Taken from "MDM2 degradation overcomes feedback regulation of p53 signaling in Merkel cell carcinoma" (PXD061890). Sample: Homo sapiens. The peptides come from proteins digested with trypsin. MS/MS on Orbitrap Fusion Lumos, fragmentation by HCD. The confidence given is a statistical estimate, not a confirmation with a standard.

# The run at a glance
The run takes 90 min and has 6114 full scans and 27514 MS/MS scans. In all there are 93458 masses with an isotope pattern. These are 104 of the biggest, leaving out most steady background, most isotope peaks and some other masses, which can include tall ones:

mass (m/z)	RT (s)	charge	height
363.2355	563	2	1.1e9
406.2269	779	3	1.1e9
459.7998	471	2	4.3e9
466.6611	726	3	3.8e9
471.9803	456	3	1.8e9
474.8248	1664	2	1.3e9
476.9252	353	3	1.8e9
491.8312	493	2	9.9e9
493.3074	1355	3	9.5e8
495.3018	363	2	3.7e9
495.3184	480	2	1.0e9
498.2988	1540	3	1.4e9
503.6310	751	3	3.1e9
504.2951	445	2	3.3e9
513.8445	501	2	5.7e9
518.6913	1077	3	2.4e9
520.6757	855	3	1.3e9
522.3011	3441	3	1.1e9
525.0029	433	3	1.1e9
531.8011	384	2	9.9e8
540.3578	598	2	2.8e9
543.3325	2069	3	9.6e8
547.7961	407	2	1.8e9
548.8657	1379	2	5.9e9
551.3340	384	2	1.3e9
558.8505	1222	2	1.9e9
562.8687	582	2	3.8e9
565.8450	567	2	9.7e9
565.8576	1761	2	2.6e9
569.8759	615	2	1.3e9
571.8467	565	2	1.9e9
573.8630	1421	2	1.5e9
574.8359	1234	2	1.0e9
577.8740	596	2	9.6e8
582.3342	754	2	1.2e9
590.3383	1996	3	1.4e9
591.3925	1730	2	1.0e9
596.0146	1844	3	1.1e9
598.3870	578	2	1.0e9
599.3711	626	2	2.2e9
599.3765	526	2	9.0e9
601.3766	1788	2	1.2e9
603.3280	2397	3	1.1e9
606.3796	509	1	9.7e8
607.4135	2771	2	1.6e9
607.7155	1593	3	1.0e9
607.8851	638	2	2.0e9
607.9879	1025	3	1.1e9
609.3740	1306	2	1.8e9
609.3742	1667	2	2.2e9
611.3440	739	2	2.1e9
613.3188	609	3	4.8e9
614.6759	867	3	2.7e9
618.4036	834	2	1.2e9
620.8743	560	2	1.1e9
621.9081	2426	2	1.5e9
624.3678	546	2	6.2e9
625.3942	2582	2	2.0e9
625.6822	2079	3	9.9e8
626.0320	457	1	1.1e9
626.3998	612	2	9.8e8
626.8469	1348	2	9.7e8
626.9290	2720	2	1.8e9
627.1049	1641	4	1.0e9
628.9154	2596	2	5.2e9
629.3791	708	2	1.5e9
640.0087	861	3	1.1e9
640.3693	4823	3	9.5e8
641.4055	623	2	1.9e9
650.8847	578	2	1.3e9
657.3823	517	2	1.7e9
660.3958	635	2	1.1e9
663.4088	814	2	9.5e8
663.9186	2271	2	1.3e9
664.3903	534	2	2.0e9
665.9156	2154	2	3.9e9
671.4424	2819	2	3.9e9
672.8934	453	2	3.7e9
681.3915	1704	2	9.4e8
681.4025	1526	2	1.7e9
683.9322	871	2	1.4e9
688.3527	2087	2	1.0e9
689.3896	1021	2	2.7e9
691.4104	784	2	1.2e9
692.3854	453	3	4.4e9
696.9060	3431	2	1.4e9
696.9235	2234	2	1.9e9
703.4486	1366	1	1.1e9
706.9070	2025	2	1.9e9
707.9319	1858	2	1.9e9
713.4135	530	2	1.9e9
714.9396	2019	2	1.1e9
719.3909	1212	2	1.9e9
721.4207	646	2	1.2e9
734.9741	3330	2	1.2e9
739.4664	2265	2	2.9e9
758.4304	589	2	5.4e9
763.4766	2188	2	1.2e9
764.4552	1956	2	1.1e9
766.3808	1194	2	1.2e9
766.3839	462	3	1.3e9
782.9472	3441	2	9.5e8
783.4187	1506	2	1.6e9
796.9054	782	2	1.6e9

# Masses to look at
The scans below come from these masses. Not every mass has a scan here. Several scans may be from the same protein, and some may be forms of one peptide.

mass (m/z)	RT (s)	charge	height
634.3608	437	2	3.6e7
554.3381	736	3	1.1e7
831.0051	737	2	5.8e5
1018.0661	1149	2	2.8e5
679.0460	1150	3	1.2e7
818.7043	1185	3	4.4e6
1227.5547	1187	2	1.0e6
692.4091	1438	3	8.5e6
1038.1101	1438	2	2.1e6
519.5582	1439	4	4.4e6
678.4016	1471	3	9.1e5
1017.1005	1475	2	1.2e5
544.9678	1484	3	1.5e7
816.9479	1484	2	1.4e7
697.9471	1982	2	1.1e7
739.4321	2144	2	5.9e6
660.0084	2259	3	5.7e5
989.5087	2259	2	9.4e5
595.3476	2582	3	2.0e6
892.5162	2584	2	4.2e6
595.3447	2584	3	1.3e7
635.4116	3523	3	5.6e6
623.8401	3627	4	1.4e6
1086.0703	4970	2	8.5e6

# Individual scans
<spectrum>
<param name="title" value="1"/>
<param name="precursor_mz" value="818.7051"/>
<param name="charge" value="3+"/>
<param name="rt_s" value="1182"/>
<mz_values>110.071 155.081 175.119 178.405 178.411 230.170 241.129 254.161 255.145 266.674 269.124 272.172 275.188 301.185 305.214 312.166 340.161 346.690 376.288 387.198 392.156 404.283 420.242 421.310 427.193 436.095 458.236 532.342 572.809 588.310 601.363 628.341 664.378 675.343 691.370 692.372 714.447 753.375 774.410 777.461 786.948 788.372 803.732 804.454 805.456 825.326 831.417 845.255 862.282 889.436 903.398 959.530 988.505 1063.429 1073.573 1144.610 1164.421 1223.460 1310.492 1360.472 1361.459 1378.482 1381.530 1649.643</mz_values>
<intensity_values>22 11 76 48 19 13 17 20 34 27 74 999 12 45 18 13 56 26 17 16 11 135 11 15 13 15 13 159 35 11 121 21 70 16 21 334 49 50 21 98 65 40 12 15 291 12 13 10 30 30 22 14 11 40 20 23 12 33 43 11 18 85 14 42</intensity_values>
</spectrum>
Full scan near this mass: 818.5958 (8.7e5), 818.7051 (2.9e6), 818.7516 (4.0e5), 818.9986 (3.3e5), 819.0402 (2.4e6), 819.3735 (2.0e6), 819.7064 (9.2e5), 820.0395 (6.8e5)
Shortlist:
1) (+304.21)-VQC(+57.02)IPGNASC(+57.02)C(+57.02)DC(+57.02)GLADPR (prob. 99%)
From: Arf-GAP with coiled-coil, ANK repeat and PH domain-containing protein 2 (ACAP2, Q15057)
Annotation:
mz,ion
272.172,y2
692.372,b3
805.456,b4
532.342,b2
404.283,b1
777.461,a4
175.119,y1
269.124,int. PGN
664.378,a3
340.161,int. PGNA
1310.492,y11
1649.643,y15
788.372,y7
1063.429,y9
255.145,y2-NH3
1223.460,y10
1144.610,b8
903.398,y8
628.341,y6
1073.573,b7
254.161,y2-H2O
305.214,whole tag
376.288,a1
675.343,b3-NH3
387.198,y3
436.095,int. C(+57.02)C(+57.02)D
1381.530,y12
959.530,b6
458.236,y4
427.193,int. PGNAS
825.326,y15^2
155.081,int. PG

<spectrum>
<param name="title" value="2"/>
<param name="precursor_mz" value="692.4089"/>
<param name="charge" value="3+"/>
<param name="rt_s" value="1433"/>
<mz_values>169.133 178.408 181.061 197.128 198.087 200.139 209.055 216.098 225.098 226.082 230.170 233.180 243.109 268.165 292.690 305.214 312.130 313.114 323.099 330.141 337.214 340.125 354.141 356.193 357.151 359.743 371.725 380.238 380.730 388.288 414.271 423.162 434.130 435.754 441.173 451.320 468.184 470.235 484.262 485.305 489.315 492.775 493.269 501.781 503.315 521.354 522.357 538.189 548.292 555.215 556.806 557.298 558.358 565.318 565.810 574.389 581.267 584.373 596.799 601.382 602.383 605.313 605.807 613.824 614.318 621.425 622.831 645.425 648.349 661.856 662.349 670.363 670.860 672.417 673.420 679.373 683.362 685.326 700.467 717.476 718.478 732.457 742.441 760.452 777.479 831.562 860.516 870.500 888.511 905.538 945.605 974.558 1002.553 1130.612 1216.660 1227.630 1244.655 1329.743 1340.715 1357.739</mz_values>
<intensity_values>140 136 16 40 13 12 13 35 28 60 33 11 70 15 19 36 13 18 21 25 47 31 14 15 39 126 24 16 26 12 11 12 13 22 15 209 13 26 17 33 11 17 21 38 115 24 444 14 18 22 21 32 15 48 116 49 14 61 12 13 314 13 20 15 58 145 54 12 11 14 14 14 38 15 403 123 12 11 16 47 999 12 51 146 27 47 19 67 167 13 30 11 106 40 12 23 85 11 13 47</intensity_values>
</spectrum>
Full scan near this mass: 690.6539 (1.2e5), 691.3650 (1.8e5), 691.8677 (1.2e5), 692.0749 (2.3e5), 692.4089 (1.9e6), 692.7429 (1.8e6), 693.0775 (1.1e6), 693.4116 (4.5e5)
Shortlist:
1) (+304.21)-PTVASQNQNLPVAK(+304.21) (prob. 99%)
From: Phosphatidylinositol-binding clathrin assembly protein (PICALM, Q13492)
Annotation:
mz,ion
718.478,y4
522.357,y2
673.420,b4
602.383,b3
451.320,y1
888.511,b6
760.452,b5
621.425,y3
169.133,int. PV-CO
359.743,y4^2
503.315,b2
1002.553,b7
1244.655,b9
243.109,int. QN
870.500,b6-H2O
584.373,b3-H2O
742.441,b5-H2O
574.389,a3
831.562,y5
1357.739,b10
197.128,int. PV
1130.612,b8
357.151,int. NQN
305.214,whole tag
216.098,int. SQ
485.305,b2-H2O
945.605,y6
470.235,int. NQNL
330.141,int. SQN
1227.630,b9-NH3
860.516,a6
700.467,y4-H2O
268.165,int. PVA
356.193,int. QNL
198.087,int. SQ-H2O
312.130,int. SQN-H2O
1340.715,b10-NH3
732.457,a5
645.425,a4
1216.660,a9
1329.743,a10
974.558,a7

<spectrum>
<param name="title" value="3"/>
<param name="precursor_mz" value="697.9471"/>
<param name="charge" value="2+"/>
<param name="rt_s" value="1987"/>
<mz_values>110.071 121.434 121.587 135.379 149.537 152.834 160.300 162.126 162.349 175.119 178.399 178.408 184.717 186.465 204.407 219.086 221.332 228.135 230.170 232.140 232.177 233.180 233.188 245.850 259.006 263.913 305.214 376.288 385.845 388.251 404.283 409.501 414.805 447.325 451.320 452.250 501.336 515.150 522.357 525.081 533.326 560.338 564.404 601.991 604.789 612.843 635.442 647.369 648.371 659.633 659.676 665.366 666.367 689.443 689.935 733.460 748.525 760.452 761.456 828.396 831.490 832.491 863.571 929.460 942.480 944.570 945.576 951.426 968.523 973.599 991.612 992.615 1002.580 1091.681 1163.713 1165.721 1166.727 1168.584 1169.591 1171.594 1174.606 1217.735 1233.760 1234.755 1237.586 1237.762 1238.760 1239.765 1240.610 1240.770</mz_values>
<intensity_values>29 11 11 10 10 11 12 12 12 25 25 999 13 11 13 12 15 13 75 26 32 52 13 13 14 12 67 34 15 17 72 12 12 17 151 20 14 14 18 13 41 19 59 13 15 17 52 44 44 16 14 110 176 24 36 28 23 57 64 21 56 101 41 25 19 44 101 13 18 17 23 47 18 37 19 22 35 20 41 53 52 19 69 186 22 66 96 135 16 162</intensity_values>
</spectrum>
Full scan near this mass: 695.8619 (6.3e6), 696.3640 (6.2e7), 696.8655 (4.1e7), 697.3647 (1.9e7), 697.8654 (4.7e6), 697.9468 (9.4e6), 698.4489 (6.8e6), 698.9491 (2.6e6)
Shortlist:
1) (+304.21)-VENLALK(+304.21) (prob. 95%)
From: Transcription initiation factor TFIID subunit 7 (TAF7, Q15545)
Annotation:
mz,ion
451.320,y1
404.283,b1
305.214,whole tag
564.404,y2
760.452,b4
831.490,b5
635.442,y3
944.570,b6
647.369,b3
533.326,b2
376.288,a1
991.612,y6
748.525,y4
973.599,y6-H2O

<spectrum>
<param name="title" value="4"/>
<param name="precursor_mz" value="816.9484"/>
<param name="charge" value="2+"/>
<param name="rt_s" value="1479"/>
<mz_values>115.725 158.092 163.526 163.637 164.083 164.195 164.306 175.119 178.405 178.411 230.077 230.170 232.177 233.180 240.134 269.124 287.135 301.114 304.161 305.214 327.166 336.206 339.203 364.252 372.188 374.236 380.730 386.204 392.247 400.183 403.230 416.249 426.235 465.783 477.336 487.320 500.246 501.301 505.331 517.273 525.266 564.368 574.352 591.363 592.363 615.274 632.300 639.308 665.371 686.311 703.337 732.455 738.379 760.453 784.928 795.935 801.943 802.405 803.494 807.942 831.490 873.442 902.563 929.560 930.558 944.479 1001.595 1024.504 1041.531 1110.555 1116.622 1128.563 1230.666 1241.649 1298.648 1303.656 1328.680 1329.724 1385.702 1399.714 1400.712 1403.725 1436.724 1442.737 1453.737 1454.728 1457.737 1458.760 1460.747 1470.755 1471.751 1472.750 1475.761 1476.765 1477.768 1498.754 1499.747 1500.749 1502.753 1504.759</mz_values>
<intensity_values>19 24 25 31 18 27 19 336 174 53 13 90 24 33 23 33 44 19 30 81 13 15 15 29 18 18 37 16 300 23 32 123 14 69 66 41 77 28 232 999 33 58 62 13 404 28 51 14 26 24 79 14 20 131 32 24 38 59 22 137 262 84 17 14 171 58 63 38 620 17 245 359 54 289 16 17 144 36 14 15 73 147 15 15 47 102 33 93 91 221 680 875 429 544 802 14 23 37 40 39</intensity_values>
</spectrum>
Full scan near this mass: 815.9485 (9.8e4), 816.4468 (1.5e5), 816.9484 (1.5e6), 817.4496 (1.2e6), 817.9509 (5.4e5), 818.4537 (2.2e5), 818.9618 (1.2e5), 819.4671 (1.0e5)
Shortlist:
1) (+304.21)-SLSPAAVADNVER (prob. 99%)
From: Bifunctional arginine demethylase and lysyl-hydroxylase JMJD6 (JMJD6, Q6NYC1)
Annotation:
mz,ion
517.273,y4
1041.531,y10
592.363,b3
1128.563,y11
175.119,y1
392.247,b1
1241.649,y12
831.490,b6
1116.622,b9
505.331,b2
930.558,b7
807.942,p-H2O^2
760.453,b5
873.442,y8
305.214,whole tag
703.337,y6
500.246,y4-NH3
477.336,a2
1001.595,b8
574.352,b3-H2O
802.405,y7
564.368,a3
944.479,y9
1230.666,b10
632.300,y5
287.135,y2-NH3
487.320,b2-H2O
1024.504,y10-NH3
1329.724,b11
525.266,int. PAAVAD
403.230,y3
304.161,y2
364.252,a1
615.274,y5-NH3
686.311,y6-NH3
158.092,y1-NH3
240.134,int. PAA
400.183,int. VADN
803.494,a6
301.114,int. ADN
902.563,a7
1110.555,y11-H2O
386.204,y3-NH3
339.203,int. PAAV
732.455,a5
327.166,int. SPAA
230.077,int. DN

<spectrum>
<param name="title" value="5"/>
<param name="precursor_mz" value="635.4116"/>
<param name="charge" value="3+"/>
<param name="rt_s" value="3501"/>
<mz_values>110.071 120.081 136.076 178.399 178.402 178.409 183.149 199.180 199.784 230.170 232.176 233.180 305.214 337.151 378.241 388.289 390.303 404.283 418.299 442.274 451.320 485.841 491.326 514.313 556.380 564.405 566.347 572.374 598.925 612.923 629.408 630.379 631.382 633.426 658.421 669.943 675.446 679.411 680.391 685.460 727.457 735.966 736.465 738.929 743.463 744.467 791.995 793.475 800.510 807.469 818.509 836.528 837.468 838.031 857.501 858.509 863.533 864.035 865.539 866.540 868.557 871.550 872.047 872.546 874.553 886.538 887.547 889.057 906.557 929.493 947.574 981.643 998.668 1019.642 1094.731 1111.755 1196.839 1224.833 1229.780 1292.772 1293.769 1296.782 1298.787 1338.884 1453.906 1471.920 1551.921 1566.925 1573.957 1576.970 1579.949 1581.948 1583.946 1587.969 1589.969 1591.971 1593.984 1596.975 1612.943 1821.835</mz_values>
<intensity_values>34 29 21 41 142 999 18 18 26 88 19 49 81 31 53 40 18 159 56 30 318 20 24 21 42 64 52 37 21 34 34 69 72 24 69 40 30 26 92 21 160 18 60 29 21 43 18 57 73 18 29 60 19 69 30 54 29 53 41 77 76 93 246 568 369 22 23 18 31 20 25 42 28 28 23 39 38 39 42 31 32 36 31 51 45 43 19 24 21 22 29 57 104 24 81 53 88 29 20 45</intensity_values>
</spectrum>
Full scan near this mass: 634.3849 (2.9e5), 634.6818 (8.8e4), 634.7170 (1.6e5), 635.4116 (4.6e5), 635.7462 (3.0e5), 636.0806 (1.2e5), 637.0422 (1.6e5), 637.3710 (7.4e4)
Shortlist:
1) (+304.21)-ITRPLLLLNDK(+304.21) (prob. 99%)
From: Copine-2 (CPNE2, Q96FN4)
Annotation:
mz,ion
451.320,y1
727.457,b10^2
680.391,y3
305.214,whole tag
868.557,b5-NH3
658.421,b3-NH3
793.475,y4
418.299,b1
378.241,b4-NH3^2
566.347,y2
1338.884,b9
1453.906,b10
981.643,b6-NH3
556.380,b7^2
1229.780,y8
669.943,b9^2
1224.833,b8
1111.755,b7
1196.839,a8
629.408,p-H2O^3
612.923,b8^2
906.557,y5
675.446,b3
998.668,b6
1019.642,y6
491.326,b6-NH3^2
1094.731,b7-NH3
390.303,a1

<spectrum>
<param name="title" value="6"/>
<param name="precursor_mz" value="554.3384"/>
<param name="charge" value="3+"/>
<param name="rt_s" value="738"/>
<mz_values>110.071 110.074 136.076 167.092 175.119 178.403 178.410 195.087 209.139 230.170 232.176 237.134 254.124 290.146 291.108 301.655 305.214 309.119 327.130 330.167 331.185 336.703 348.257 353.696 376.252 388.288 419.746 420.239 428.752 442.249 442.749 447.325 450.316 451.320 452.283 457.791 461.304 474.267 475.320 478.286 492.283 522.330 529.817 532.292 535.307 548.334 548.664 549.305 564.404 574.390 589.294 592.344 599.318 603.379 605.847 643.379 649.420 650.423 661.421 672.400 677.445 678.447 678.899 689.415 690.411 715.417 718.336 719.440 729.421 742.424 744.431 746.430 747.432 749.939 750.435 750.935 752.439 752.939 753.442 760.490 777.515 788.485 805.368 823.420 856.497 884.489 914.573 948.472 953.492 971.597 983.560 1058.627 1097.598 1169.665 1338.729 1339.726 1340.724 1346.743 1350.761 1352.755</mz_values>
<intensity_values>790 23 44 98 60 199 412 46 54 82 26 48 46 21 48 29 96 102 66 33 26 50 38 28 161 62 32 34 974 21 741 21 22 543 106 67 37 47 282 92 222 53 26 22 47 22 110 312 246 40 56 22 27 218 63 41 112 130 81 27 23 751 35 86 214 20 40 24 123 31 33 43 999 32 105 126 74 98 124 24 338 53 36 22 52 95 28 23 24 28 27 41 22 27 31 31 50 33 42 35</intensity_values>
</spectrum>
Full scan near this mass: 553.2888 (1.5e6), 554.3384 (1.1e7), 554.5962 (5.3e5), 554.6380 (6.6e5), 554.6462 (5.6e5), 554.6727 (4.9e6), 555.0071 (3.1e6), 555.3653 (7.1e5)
Shortlist:
1) (+304.21)-AVQSGHVNLK(+304.21) (prob. 99%)
From: Transcription initiation factor TFIID subunit 7 (TAF7, Q15545)
Annotation:
mz,ion
747.432,b5
110.071,H immonium
678.447,y3
442.749,b6^2
451.320,y1
777.515,y4
549.305,b8^2
475.320,b2
564.404,y2
492.283,b7^2
603.379,b3
690.411,b4
376.252,b1
729.421,b5-H2O
548.664,p-NH3^3
167.092,int. GH-CO
305.214,whole tag
884.489,b6
661.421,y3-NH3
457.791,y5^2
605.847,b9^2
209.139,int. HV-CO
856.497,a6
237.134,int. HV
195.087,int. GH
1058.627,y7
643.379,y9^2
348.257,a1
914.573,y5
971.597,y6
672.400,b4-H2O
1169.665,y8-NH3
983.560,b7
529.817,y7^2
719.440,a5
760.490,y4-NH3
1097.598,b8
548.334,p-H2O^3
447.325,a2

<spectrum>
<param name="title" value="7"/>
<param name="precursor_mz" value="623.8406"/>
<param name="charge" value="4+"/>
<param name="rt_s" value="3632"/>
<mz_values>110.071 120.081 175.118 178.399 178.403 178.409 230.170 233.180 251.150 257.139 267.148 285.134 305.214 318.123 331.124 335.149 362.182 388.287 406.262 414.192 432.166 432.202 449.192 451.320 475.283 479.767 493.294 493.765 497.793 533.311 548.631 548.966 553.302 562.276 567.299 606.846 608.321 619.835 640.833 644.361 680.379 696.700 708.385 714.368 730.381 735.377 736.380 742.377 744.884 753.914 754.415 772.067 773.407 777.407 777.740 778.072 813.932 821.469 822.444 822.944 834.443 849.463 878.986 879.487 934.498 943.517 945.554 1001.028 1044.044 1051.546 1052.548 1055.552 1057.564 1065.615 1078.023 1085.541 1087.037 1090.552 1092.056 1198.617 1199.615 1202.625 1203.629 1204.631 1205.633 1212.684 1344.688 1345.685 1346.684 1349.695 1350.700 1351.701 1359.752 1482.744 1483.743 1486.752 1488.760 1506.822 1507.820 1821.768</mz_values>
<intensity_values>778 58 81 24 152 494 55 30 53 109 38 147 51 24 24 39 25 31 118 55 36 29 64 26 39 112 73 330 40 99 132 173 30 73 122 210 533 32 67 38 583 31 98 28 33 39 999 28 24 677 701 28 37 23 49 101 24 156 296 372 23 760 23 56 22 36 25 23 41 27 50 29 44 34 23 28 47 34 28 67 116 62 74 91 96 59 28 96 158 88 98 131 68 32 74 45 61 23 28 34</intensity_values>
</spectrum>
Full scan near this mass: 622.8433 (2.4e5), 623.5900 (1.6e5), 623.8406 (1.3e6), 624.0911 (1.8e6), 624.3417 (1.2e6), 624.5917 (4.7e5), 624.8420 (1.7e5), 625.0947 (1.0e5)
Shortlist:
1) (+304.21)-TSDQIHFFFAK(+304.21)LNC(+57.02)R (prob. 99%)
From: Antithrombin-III (SERPINC1, P41361, Bos taurus), a common contaminant
Annotation:
mz,ion
736.380,b4
110.071,H immonium
849.463,b5
754.415,y9^2 iso1
753.914,y9^2
680.379,y8^2
608.321,b3
822.944,y10^2 iso1
493.765,b6^2
822.444,y10^2
606.846,y7^2
548.966,y10^3 iso1
821.469,a5
285.134,int. HF
548.631,y10^3
567.299,b7^2
406.262,b1
257.139,int. HF-CO
533.311,y6^2
708.385,a4
175.118,y1
493.294,b2
562.276,y4
1359.752,y8
640.833,b8^2
449.192,y3
1212.684,y7
120.081,F immonium
251.150,int. IH
305.214,whole tag
1044.044,y14^2
497.793,y5^2
475.283,b2-H2O
335.149,y2
644.361,b11^3
773.407,b14^3
432.166,y3-NH3
1065.615,y6
432.202,int. HFF
714.368,b9^2
1507.820,y9 iso1
331.124,int. SDQ
318.123,y2-NH3
813.932,y10-NH3^2
878.986,y11^2
1506.822,y9
934.498,y12-NH3^2

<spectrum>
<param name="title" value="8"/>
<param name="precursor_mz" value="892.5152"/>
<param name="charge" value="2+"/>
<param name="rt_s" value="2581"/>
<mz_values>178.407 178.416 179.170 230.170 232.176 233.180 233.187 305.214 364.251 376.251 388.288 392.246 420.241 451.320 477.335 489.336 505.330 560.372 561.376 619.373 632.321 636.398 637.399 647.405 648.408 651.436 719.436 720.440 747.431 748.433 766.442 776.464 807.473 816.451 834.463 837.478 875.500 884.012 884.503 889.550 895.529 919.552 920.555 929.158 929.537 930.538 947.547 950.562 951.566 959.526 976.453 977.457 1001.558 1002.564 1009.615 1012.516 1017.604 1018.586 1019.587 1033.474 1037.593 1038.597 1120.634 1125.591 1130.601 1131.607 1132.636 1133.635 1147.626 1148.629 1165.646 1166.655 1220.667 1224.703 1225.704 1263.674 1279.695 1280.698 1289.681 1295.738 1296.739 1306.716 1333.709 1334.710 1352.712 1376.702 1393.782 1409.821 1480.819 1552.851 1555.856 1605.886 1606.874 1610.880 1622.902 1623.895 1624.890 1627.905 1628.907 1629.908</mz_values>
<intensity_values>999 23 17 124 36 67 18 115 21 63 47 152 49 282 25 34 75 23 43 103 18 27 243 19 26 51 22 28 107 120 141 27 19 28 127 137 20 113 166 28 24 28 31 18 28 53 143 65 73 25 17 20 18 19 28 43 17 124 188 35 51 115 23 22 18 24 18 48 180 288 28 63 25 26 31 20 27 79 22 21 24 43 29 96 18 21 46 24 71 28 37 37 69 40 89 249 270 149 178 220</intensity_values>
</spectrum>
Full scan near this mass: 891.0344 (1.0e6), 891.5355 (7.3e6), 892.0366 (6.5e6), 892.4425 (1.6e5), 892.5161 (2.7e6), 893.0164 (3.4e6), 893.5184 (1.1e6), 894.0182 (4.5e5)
Shortlist:
1) (+304.21)-SLNQSLAEWK(+304.21) (prob. 99%)
From: Sodium/potassium-transporting ATPase subunit beta-3 (ATP1B3, P54709)
Annotation:
mz,ion
1148.629,y7-NH3
451.320,y1
637.399,y2
1019.587,y6-H2O
1147.626,b8
392.246,b1
947.547,b6
766.442,y3
837.478,y4
834.463,b5
1018.586,b7
748.433,y3-H2O
305.214,whole tag
747.431,b4
619.373,b3
505.330,b2
951.566,y5 iso1
950.562,y5
1037.593,y6
920.555,a6 iso1
1333.709,b9
919.552,a6
929.537,b6-H2O
816.451,b5-H2O
1165.646,y7
1279.695,y8
477.335,a2
1131.607,b8-NH3 iso1
719.436,a4
364.251,a1
1002.564,b7-NH3 iso1
1001.558,b7-NH3
1130.601,b8-NH3

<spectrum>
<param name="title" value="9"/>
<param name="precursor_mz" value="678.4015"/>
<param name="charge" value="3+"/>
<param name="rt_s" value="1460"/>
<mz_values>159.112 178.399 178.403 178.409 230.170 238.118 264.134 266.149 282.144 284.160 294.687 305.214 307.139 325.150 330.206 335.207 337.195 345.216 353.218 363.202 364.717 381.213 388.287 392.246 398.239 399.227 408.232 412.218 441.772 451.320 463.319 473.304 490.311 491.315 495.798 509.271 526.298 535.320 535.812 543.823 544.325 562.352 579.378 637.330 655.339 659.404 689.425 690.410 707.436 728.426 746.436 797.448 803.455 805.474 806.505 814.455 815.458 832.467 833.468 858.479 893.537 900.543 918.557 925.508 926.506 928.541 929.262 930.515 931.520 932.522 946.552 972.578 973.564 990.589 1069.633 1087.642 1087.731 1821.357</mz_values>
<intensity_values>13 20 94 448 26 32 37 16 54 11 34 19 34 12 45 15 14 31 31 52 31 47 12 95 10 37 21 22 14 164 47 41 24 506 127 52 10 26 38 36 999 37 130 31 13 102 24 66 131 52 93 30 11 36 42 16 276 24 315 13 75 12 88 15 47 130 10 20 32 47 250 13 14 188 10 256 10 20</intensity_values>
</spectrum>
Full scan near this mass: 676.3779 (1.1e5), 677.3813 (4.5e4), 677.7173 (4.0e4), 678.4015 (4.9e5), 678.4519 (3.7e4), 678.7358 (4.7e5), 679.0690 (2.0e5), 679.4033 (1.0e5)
Shortlist:
1) (+304.21)-SVPASSLPPSVQQK(+304.21) (prob. 99%)
From: Ligand-dependent nuclear receptor-interacting factor 1 (LRIF1, Q5T3J3)
Annotation:
mz,ion
544.325,y7^2
491.315,b2
833.468,b6
815.458,b6-H2O
1087.642,y7
946.552,b7
990.589,y6
451.320,y1
707.436,y3
928.541,b7-H2O
579.378,y2
495.798,y6^2
659.404,b4
392.246,b1
746.436,b5
918.557,a7
893.537,y5
690.410,y3-NH3
282.144,int. PPS
728.426,b5-H2O
509.271,int. PPSVQ
381.213,int. PPSV
463.319,a2
806.505,y4
473.304,b2-H2O
535.812,y7-NH3^2
264.134,int. PPS-H2O
562.352,y2-NH3
805.474,a6
637.330,int. PPSVQQ
535.320,y7-H2O^2
689.425,y3-H2O
412.218,int. PSVQ
305.214,whole tag
266.149,int. PSV-H2O
973.564,y6-NH3
972.578,y6-H2O
284.160,int. PSV
1069.633,y7-H2O

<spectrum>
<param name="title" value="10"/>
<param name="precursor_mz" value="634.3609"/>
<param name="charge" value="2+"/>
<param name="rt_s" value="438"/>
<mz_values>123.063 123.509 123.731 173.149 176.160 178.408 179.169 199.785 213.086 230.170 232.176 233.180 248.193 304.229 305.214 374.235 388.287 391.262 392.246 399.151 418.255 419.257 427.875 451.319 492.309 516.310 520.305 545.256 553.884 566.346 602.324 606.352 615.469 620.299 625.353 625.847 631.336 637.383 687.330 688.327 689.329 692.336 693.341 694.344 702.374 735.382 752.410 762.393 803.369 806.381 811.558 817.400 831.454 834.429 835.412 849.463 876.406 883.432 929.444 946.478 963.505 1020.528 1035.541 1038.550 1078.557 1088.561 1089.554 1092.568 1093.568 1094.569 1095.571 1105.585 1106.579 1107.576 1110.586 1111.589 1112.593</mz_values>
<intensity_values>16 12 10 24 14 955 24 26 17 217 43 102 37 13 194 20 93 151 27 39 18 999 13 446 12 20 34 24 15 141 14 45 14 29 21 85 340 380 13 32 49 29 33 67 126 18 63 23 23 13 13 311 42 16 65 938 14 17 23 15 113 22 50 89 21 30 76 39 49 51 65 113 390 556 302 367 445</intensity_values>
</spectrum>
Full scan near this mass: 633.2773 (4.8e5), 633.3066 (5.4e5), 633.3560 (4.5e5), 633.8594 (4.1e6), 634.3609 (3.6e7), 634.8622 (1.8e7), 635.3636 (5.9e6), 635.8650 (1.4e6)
Shortlist: unidentified

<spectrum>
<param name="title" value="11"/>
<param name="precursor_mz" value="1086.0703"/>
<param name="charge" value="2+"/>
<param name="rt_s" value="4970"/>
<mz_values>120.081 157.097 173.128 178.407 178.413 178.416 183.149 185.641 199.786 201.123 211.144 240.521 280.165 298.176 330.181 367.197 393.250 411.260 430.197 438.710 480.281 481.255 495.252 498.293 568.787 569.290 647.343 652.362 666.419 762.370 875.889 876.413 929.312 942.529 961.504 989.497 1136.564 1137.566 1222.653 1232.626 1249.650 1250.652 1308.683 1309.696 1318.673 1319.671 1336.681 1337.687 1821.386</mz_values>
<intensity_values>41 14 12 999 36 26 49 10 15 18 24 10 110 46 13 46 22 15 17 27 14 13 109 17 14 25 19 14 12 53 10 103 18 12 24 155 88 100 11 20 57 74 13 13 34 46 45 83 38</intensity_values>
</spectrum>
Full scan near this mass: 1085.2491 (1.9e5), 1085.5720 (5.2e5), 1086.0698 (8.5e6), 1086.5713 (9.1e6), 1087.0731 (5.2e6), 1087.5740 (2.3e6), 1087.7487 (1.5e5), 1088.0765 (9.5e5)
Shortlist:
1) (+304.21)-NNNDNIFLSPLSISTAF (prob. 90%)
From: Antithrombin-III (SERPINC1, P41361, Bos taurus), a common contaminant
Annotation:
mz,ion
989.497,b6
280.165,int. LSP-H2O
876.413,b5
1137.566,b7 iso1
1136.564,b7
1250.652,b8 iso1
1249.650,b8
762.370,b4
1319.671,b9-H2O iso1
298.176,int. LSP
1336.681,b9
120.081,F immonium
1318.673,b9-H2O
961.504,a6
1232.626,b8-NH3
647.343,b3
498.293,int. PLSIS
411.260,int. LSPL
1309.696,a9 iso1
1308.683,a9

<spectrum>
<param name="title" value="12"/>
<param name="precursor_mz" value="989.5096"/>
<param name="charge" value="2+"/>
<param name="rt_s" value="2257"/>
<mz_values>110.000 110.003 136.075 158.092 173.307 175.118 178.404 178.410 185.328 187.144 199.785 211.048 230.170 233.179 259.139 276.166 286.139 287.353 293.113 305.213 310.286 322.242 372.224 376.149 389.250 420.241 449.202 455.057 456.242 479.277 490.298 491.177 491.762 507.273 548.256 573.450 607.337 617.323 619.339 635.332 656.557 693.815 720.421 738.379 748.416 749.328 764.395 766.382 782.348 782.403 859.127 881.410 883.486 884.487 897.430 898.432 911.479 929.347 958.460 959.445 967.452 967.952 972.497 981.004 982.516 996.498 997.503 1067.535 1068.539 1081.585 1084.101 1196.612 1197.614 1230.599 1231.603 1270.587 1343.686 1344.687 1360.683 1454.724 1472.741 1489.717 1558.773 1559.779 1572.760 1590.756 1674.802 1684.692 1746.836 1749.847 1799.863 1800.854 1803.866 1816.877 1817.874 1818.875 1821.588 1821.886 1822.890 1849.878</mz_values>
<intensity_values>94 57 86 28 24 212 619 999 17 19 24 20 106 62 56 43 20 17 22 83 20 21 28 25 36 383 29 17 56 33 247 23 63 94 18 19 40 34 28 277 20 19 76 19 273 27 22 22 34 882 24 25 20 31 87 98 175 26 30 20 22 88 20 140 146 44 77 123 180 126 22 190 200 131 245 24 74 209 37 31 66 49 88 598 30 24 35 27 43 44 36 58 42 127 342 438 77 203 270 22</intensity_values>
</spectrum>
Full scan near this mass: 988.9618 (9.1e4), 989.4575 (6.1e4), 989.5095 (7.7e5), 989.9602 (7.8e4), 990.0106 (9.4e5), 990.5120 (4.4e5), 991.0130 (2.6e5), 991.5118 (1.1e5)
Shortlist:
1) (+304.21)-DSQLYAVDYETLTR (prob. 99%)
From: Small ribosomal subunit protein mS34 (MRPS34, P82930)
Annotation:
mz,ion
782.403,y6
420.241,b1
635.332,b3
748.416,b4
490.298,y4
175.118,y1
1197.614,b8 iso1
1196.612,b8
911.479,b5
982.516,b6
1230.599,y10
1081.585,b7
1067.535,y9
898.432,y7 iso1
507.273,b2
1558.773,y13
897.430,y7
136.075,Y immonium
305.213,whole tag
720.421,a4
1343.686,y11
259.139,y2-NH3
996.498,y8
276.166,y2
607.337,a3
389.250,y3
617.323,b3-H2O
479.277,a2
1454.724,y12-NH3
449.202,int. YAVD
372.224,y3-NH3
619.339,y5
158.092,y1-NH3
764.395,y6-H2O
883.486,a5
286.139,int. AVD

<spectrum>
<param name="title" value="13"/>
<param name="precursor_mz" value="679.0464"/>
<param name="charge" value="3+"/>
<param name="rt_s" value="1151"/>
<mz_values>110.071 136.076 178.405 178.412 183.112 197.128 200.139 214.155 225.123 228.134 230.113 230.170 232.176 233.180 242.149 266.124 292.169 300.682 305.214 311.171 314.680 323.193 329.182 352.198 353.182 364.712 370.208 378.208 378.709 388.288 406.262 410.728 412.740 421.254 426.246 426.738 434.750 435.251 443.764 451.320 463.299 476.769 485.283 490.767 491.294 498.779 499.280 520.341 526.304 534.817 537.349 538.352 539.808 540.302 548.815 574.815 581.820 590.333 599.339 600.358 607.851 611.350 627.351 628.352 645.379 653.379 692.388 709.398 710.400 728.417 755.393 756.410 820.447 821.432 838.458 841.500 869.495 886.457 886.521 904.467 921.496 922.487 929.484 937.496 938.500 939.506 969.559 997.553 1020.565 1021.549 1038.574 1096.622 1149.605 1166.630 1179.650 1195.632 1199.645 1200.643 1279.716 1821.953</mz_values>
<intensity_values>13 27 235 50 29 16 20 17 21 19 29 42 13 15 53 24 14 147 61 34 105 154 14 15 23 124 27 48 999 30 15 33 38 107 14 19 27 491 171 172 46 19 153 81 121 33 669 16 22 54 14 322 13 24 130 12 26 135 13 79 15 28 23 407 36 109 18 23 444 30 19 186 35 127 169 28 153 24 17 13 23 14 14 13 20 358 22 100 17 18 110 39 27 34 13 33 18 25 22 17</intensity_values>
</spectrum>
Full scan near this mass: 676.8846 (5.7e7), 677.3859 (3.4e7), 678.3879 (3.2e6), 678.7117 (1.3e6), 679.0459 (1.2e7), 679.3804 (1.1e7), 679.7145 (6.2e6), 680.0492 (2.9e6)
Shortlist:
1) (+304.21)-WHQLQVTQGDSK(+304.21) (prob. 99%)
From: BEN domain-containing protein 5 (BEND5, Q7L4P6)
Annotation:
mz,ion
378.709,b3^2
499.280,b5^2
435.251,b4^2
710.400,y4
628.352,b2
939.506,y6
538.352,y2
756.410,b3
451.320,y1
838.458,y5
869.495,b4
590.333,b7-H2O^2
548.815,b6^2
821.432,y5-NH3
491.294,b1
1038.574,y7
653.379,y3
314.680,b2^2
997.553,b5
490.767,b5-NH3^2
600.358,a2
305.214,whole tag
242.149,int. QL
463.299,a1
1096.622,b6
820.447,y5-H2O
1166.630,y8
311.171,int. QVT-H2O
410.728,y5-H2O^2
728.417,a3
230.113,int. TQ
841.500,a4
370.208,int. QLQ
1149.605,y8-NH3
266.124,int. HQ
540.302,b6-NH3^2
921.496,y6-H2O
1279.716,y9
969.559,a5
200.139,int. QV-CO
426.738,b4-NH3^2
228.134,int. QV
692.388,y4-H2O
1021.549,y7-NH3
1020.565,y7-H2O
214.155,int. QL-CO
520.341,y2-H2O
426.246,b4-H2O^2
922.487,y6-NH3
329.182,int. QVT
110.071,H immonium
539.808,b6-H2O^2
1179.650,b7-H2O
599.339,b7^2
574.815,y8-H2O^2

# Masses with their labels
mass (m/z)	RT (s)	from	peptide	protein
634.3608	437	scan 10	unassigned	-
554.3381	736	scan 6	(+304.21)-AVQSGHVNLK(+304.21)	TAF7
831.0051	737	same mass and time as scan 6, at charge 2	(+304.21)-AVQSGHVNLK(+304.21)	TAF7
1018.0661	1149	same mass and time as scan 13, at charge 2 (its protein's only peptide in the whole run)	(+304.21)-WHQLQVTQGDSK(+304.21)	BEND5 (rests on one peptide)
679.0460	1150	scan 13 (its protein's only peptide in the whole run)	(+304.21)-WHQLQVTQGDSK(+304.21)	BEND5 (rests on one peptide)
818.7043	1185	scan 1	(+304.21)-VQC(+57.02)IPGNASC(+57.02)C(+57.02)DC(+57.02)GLADPR	ACAP2
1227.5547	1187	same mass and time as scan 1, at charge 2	(+304.21)-VQC(+57.02)IPGNASC(+57.02)C(+57.02)DC(+57.02)GLADPR	ACAP2
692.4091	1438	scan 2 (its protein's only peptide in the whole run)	(+304.21)-PTVASQNQNLPVAK(+304.21)	PICALM (rests on one peptide)
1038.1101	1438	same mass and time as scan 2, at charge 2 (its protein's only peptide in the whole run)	(+304.21)-PTVASQNQNLPVAK(+304.21)	PICALM (rests on one peptide)
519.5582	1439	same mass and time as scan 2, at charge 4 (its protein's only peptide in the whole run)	(+304.21)-PTVASQNQNLPVAK(+304.21)	PICALM (rests on one peptide)
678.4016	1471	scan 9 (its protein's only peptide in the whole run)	(+304.21)-SVPASSLPPSVQQK(+304.21)	LRIF1 (rests on one peptide)
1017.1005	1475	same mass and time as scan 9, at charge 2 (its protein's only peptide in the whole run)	(+304.21)-SVPASSLPPSVQQK(+304.21)	LRIF1 (rests on one peptide)
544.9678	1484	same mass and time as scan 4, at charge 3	(+304.21)-SLSPAAVADNVER	JMJD6
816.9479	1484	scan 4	(+304.21)-SLSPAAVADNVER	JMJD6
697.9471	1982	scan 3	(+304.21)-VENLALK(+304.21)	TAF7
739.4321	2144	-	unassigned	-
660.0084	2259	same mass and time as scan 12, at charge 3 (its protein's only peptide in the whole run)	(+304.21)-DSQLYAVDYETLTR	MRPS34 (rests on one peptide)
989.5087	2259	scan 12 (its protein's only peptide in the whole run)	(+304.21)-DSQLYAVDYETLTR	MRPS34 (rests on one peptide)
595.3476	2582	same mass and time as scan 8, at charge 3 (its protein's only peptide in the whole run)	(+304.21)-SLNQSLAEWK(+304.21)	ATP1B3 (rests on one peptide)
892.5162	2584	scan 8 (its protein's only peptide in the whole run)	(+304.21)-SLNQSLAEWK(+304.21)	ATP1B3 (rests on one peptide)
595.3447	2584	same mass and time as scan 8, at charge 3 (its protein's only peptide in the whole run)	(+304.21)-SLNQSLAEWK(+304.21)	ATP1B3 (rests on one peptide)
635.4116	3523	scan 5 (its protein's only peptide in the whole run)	(+304.21)-ITRPLLLLNDK(+304.21)	CPNE2 (rests on one peptide)
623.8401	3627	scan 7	(+304.21)-TSDQIHFFFAK(+304.21)LNC(+57.02)R	SERPINC1 of Bos taurus, a contaminant
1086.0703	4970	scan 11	(+304.21)-NNNDNIFLSPLSISTAF	SERPINC1 of Bos taurus, a contaminant

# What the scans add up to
- Scans 3 and 6: 2 peptides of Transcription initiation factor TFIID subunit 7 (TAF7, Q15545). These scans cover residues 31-40 and 309-315 of its 349 residues.
- Scans 7 and 11: 2 peptides of Antithrombin-III (SERPINC1, P41361, Bos taurus), a common contaminant. These scans cover residues 104-120 and 148-162 of its 465 residues.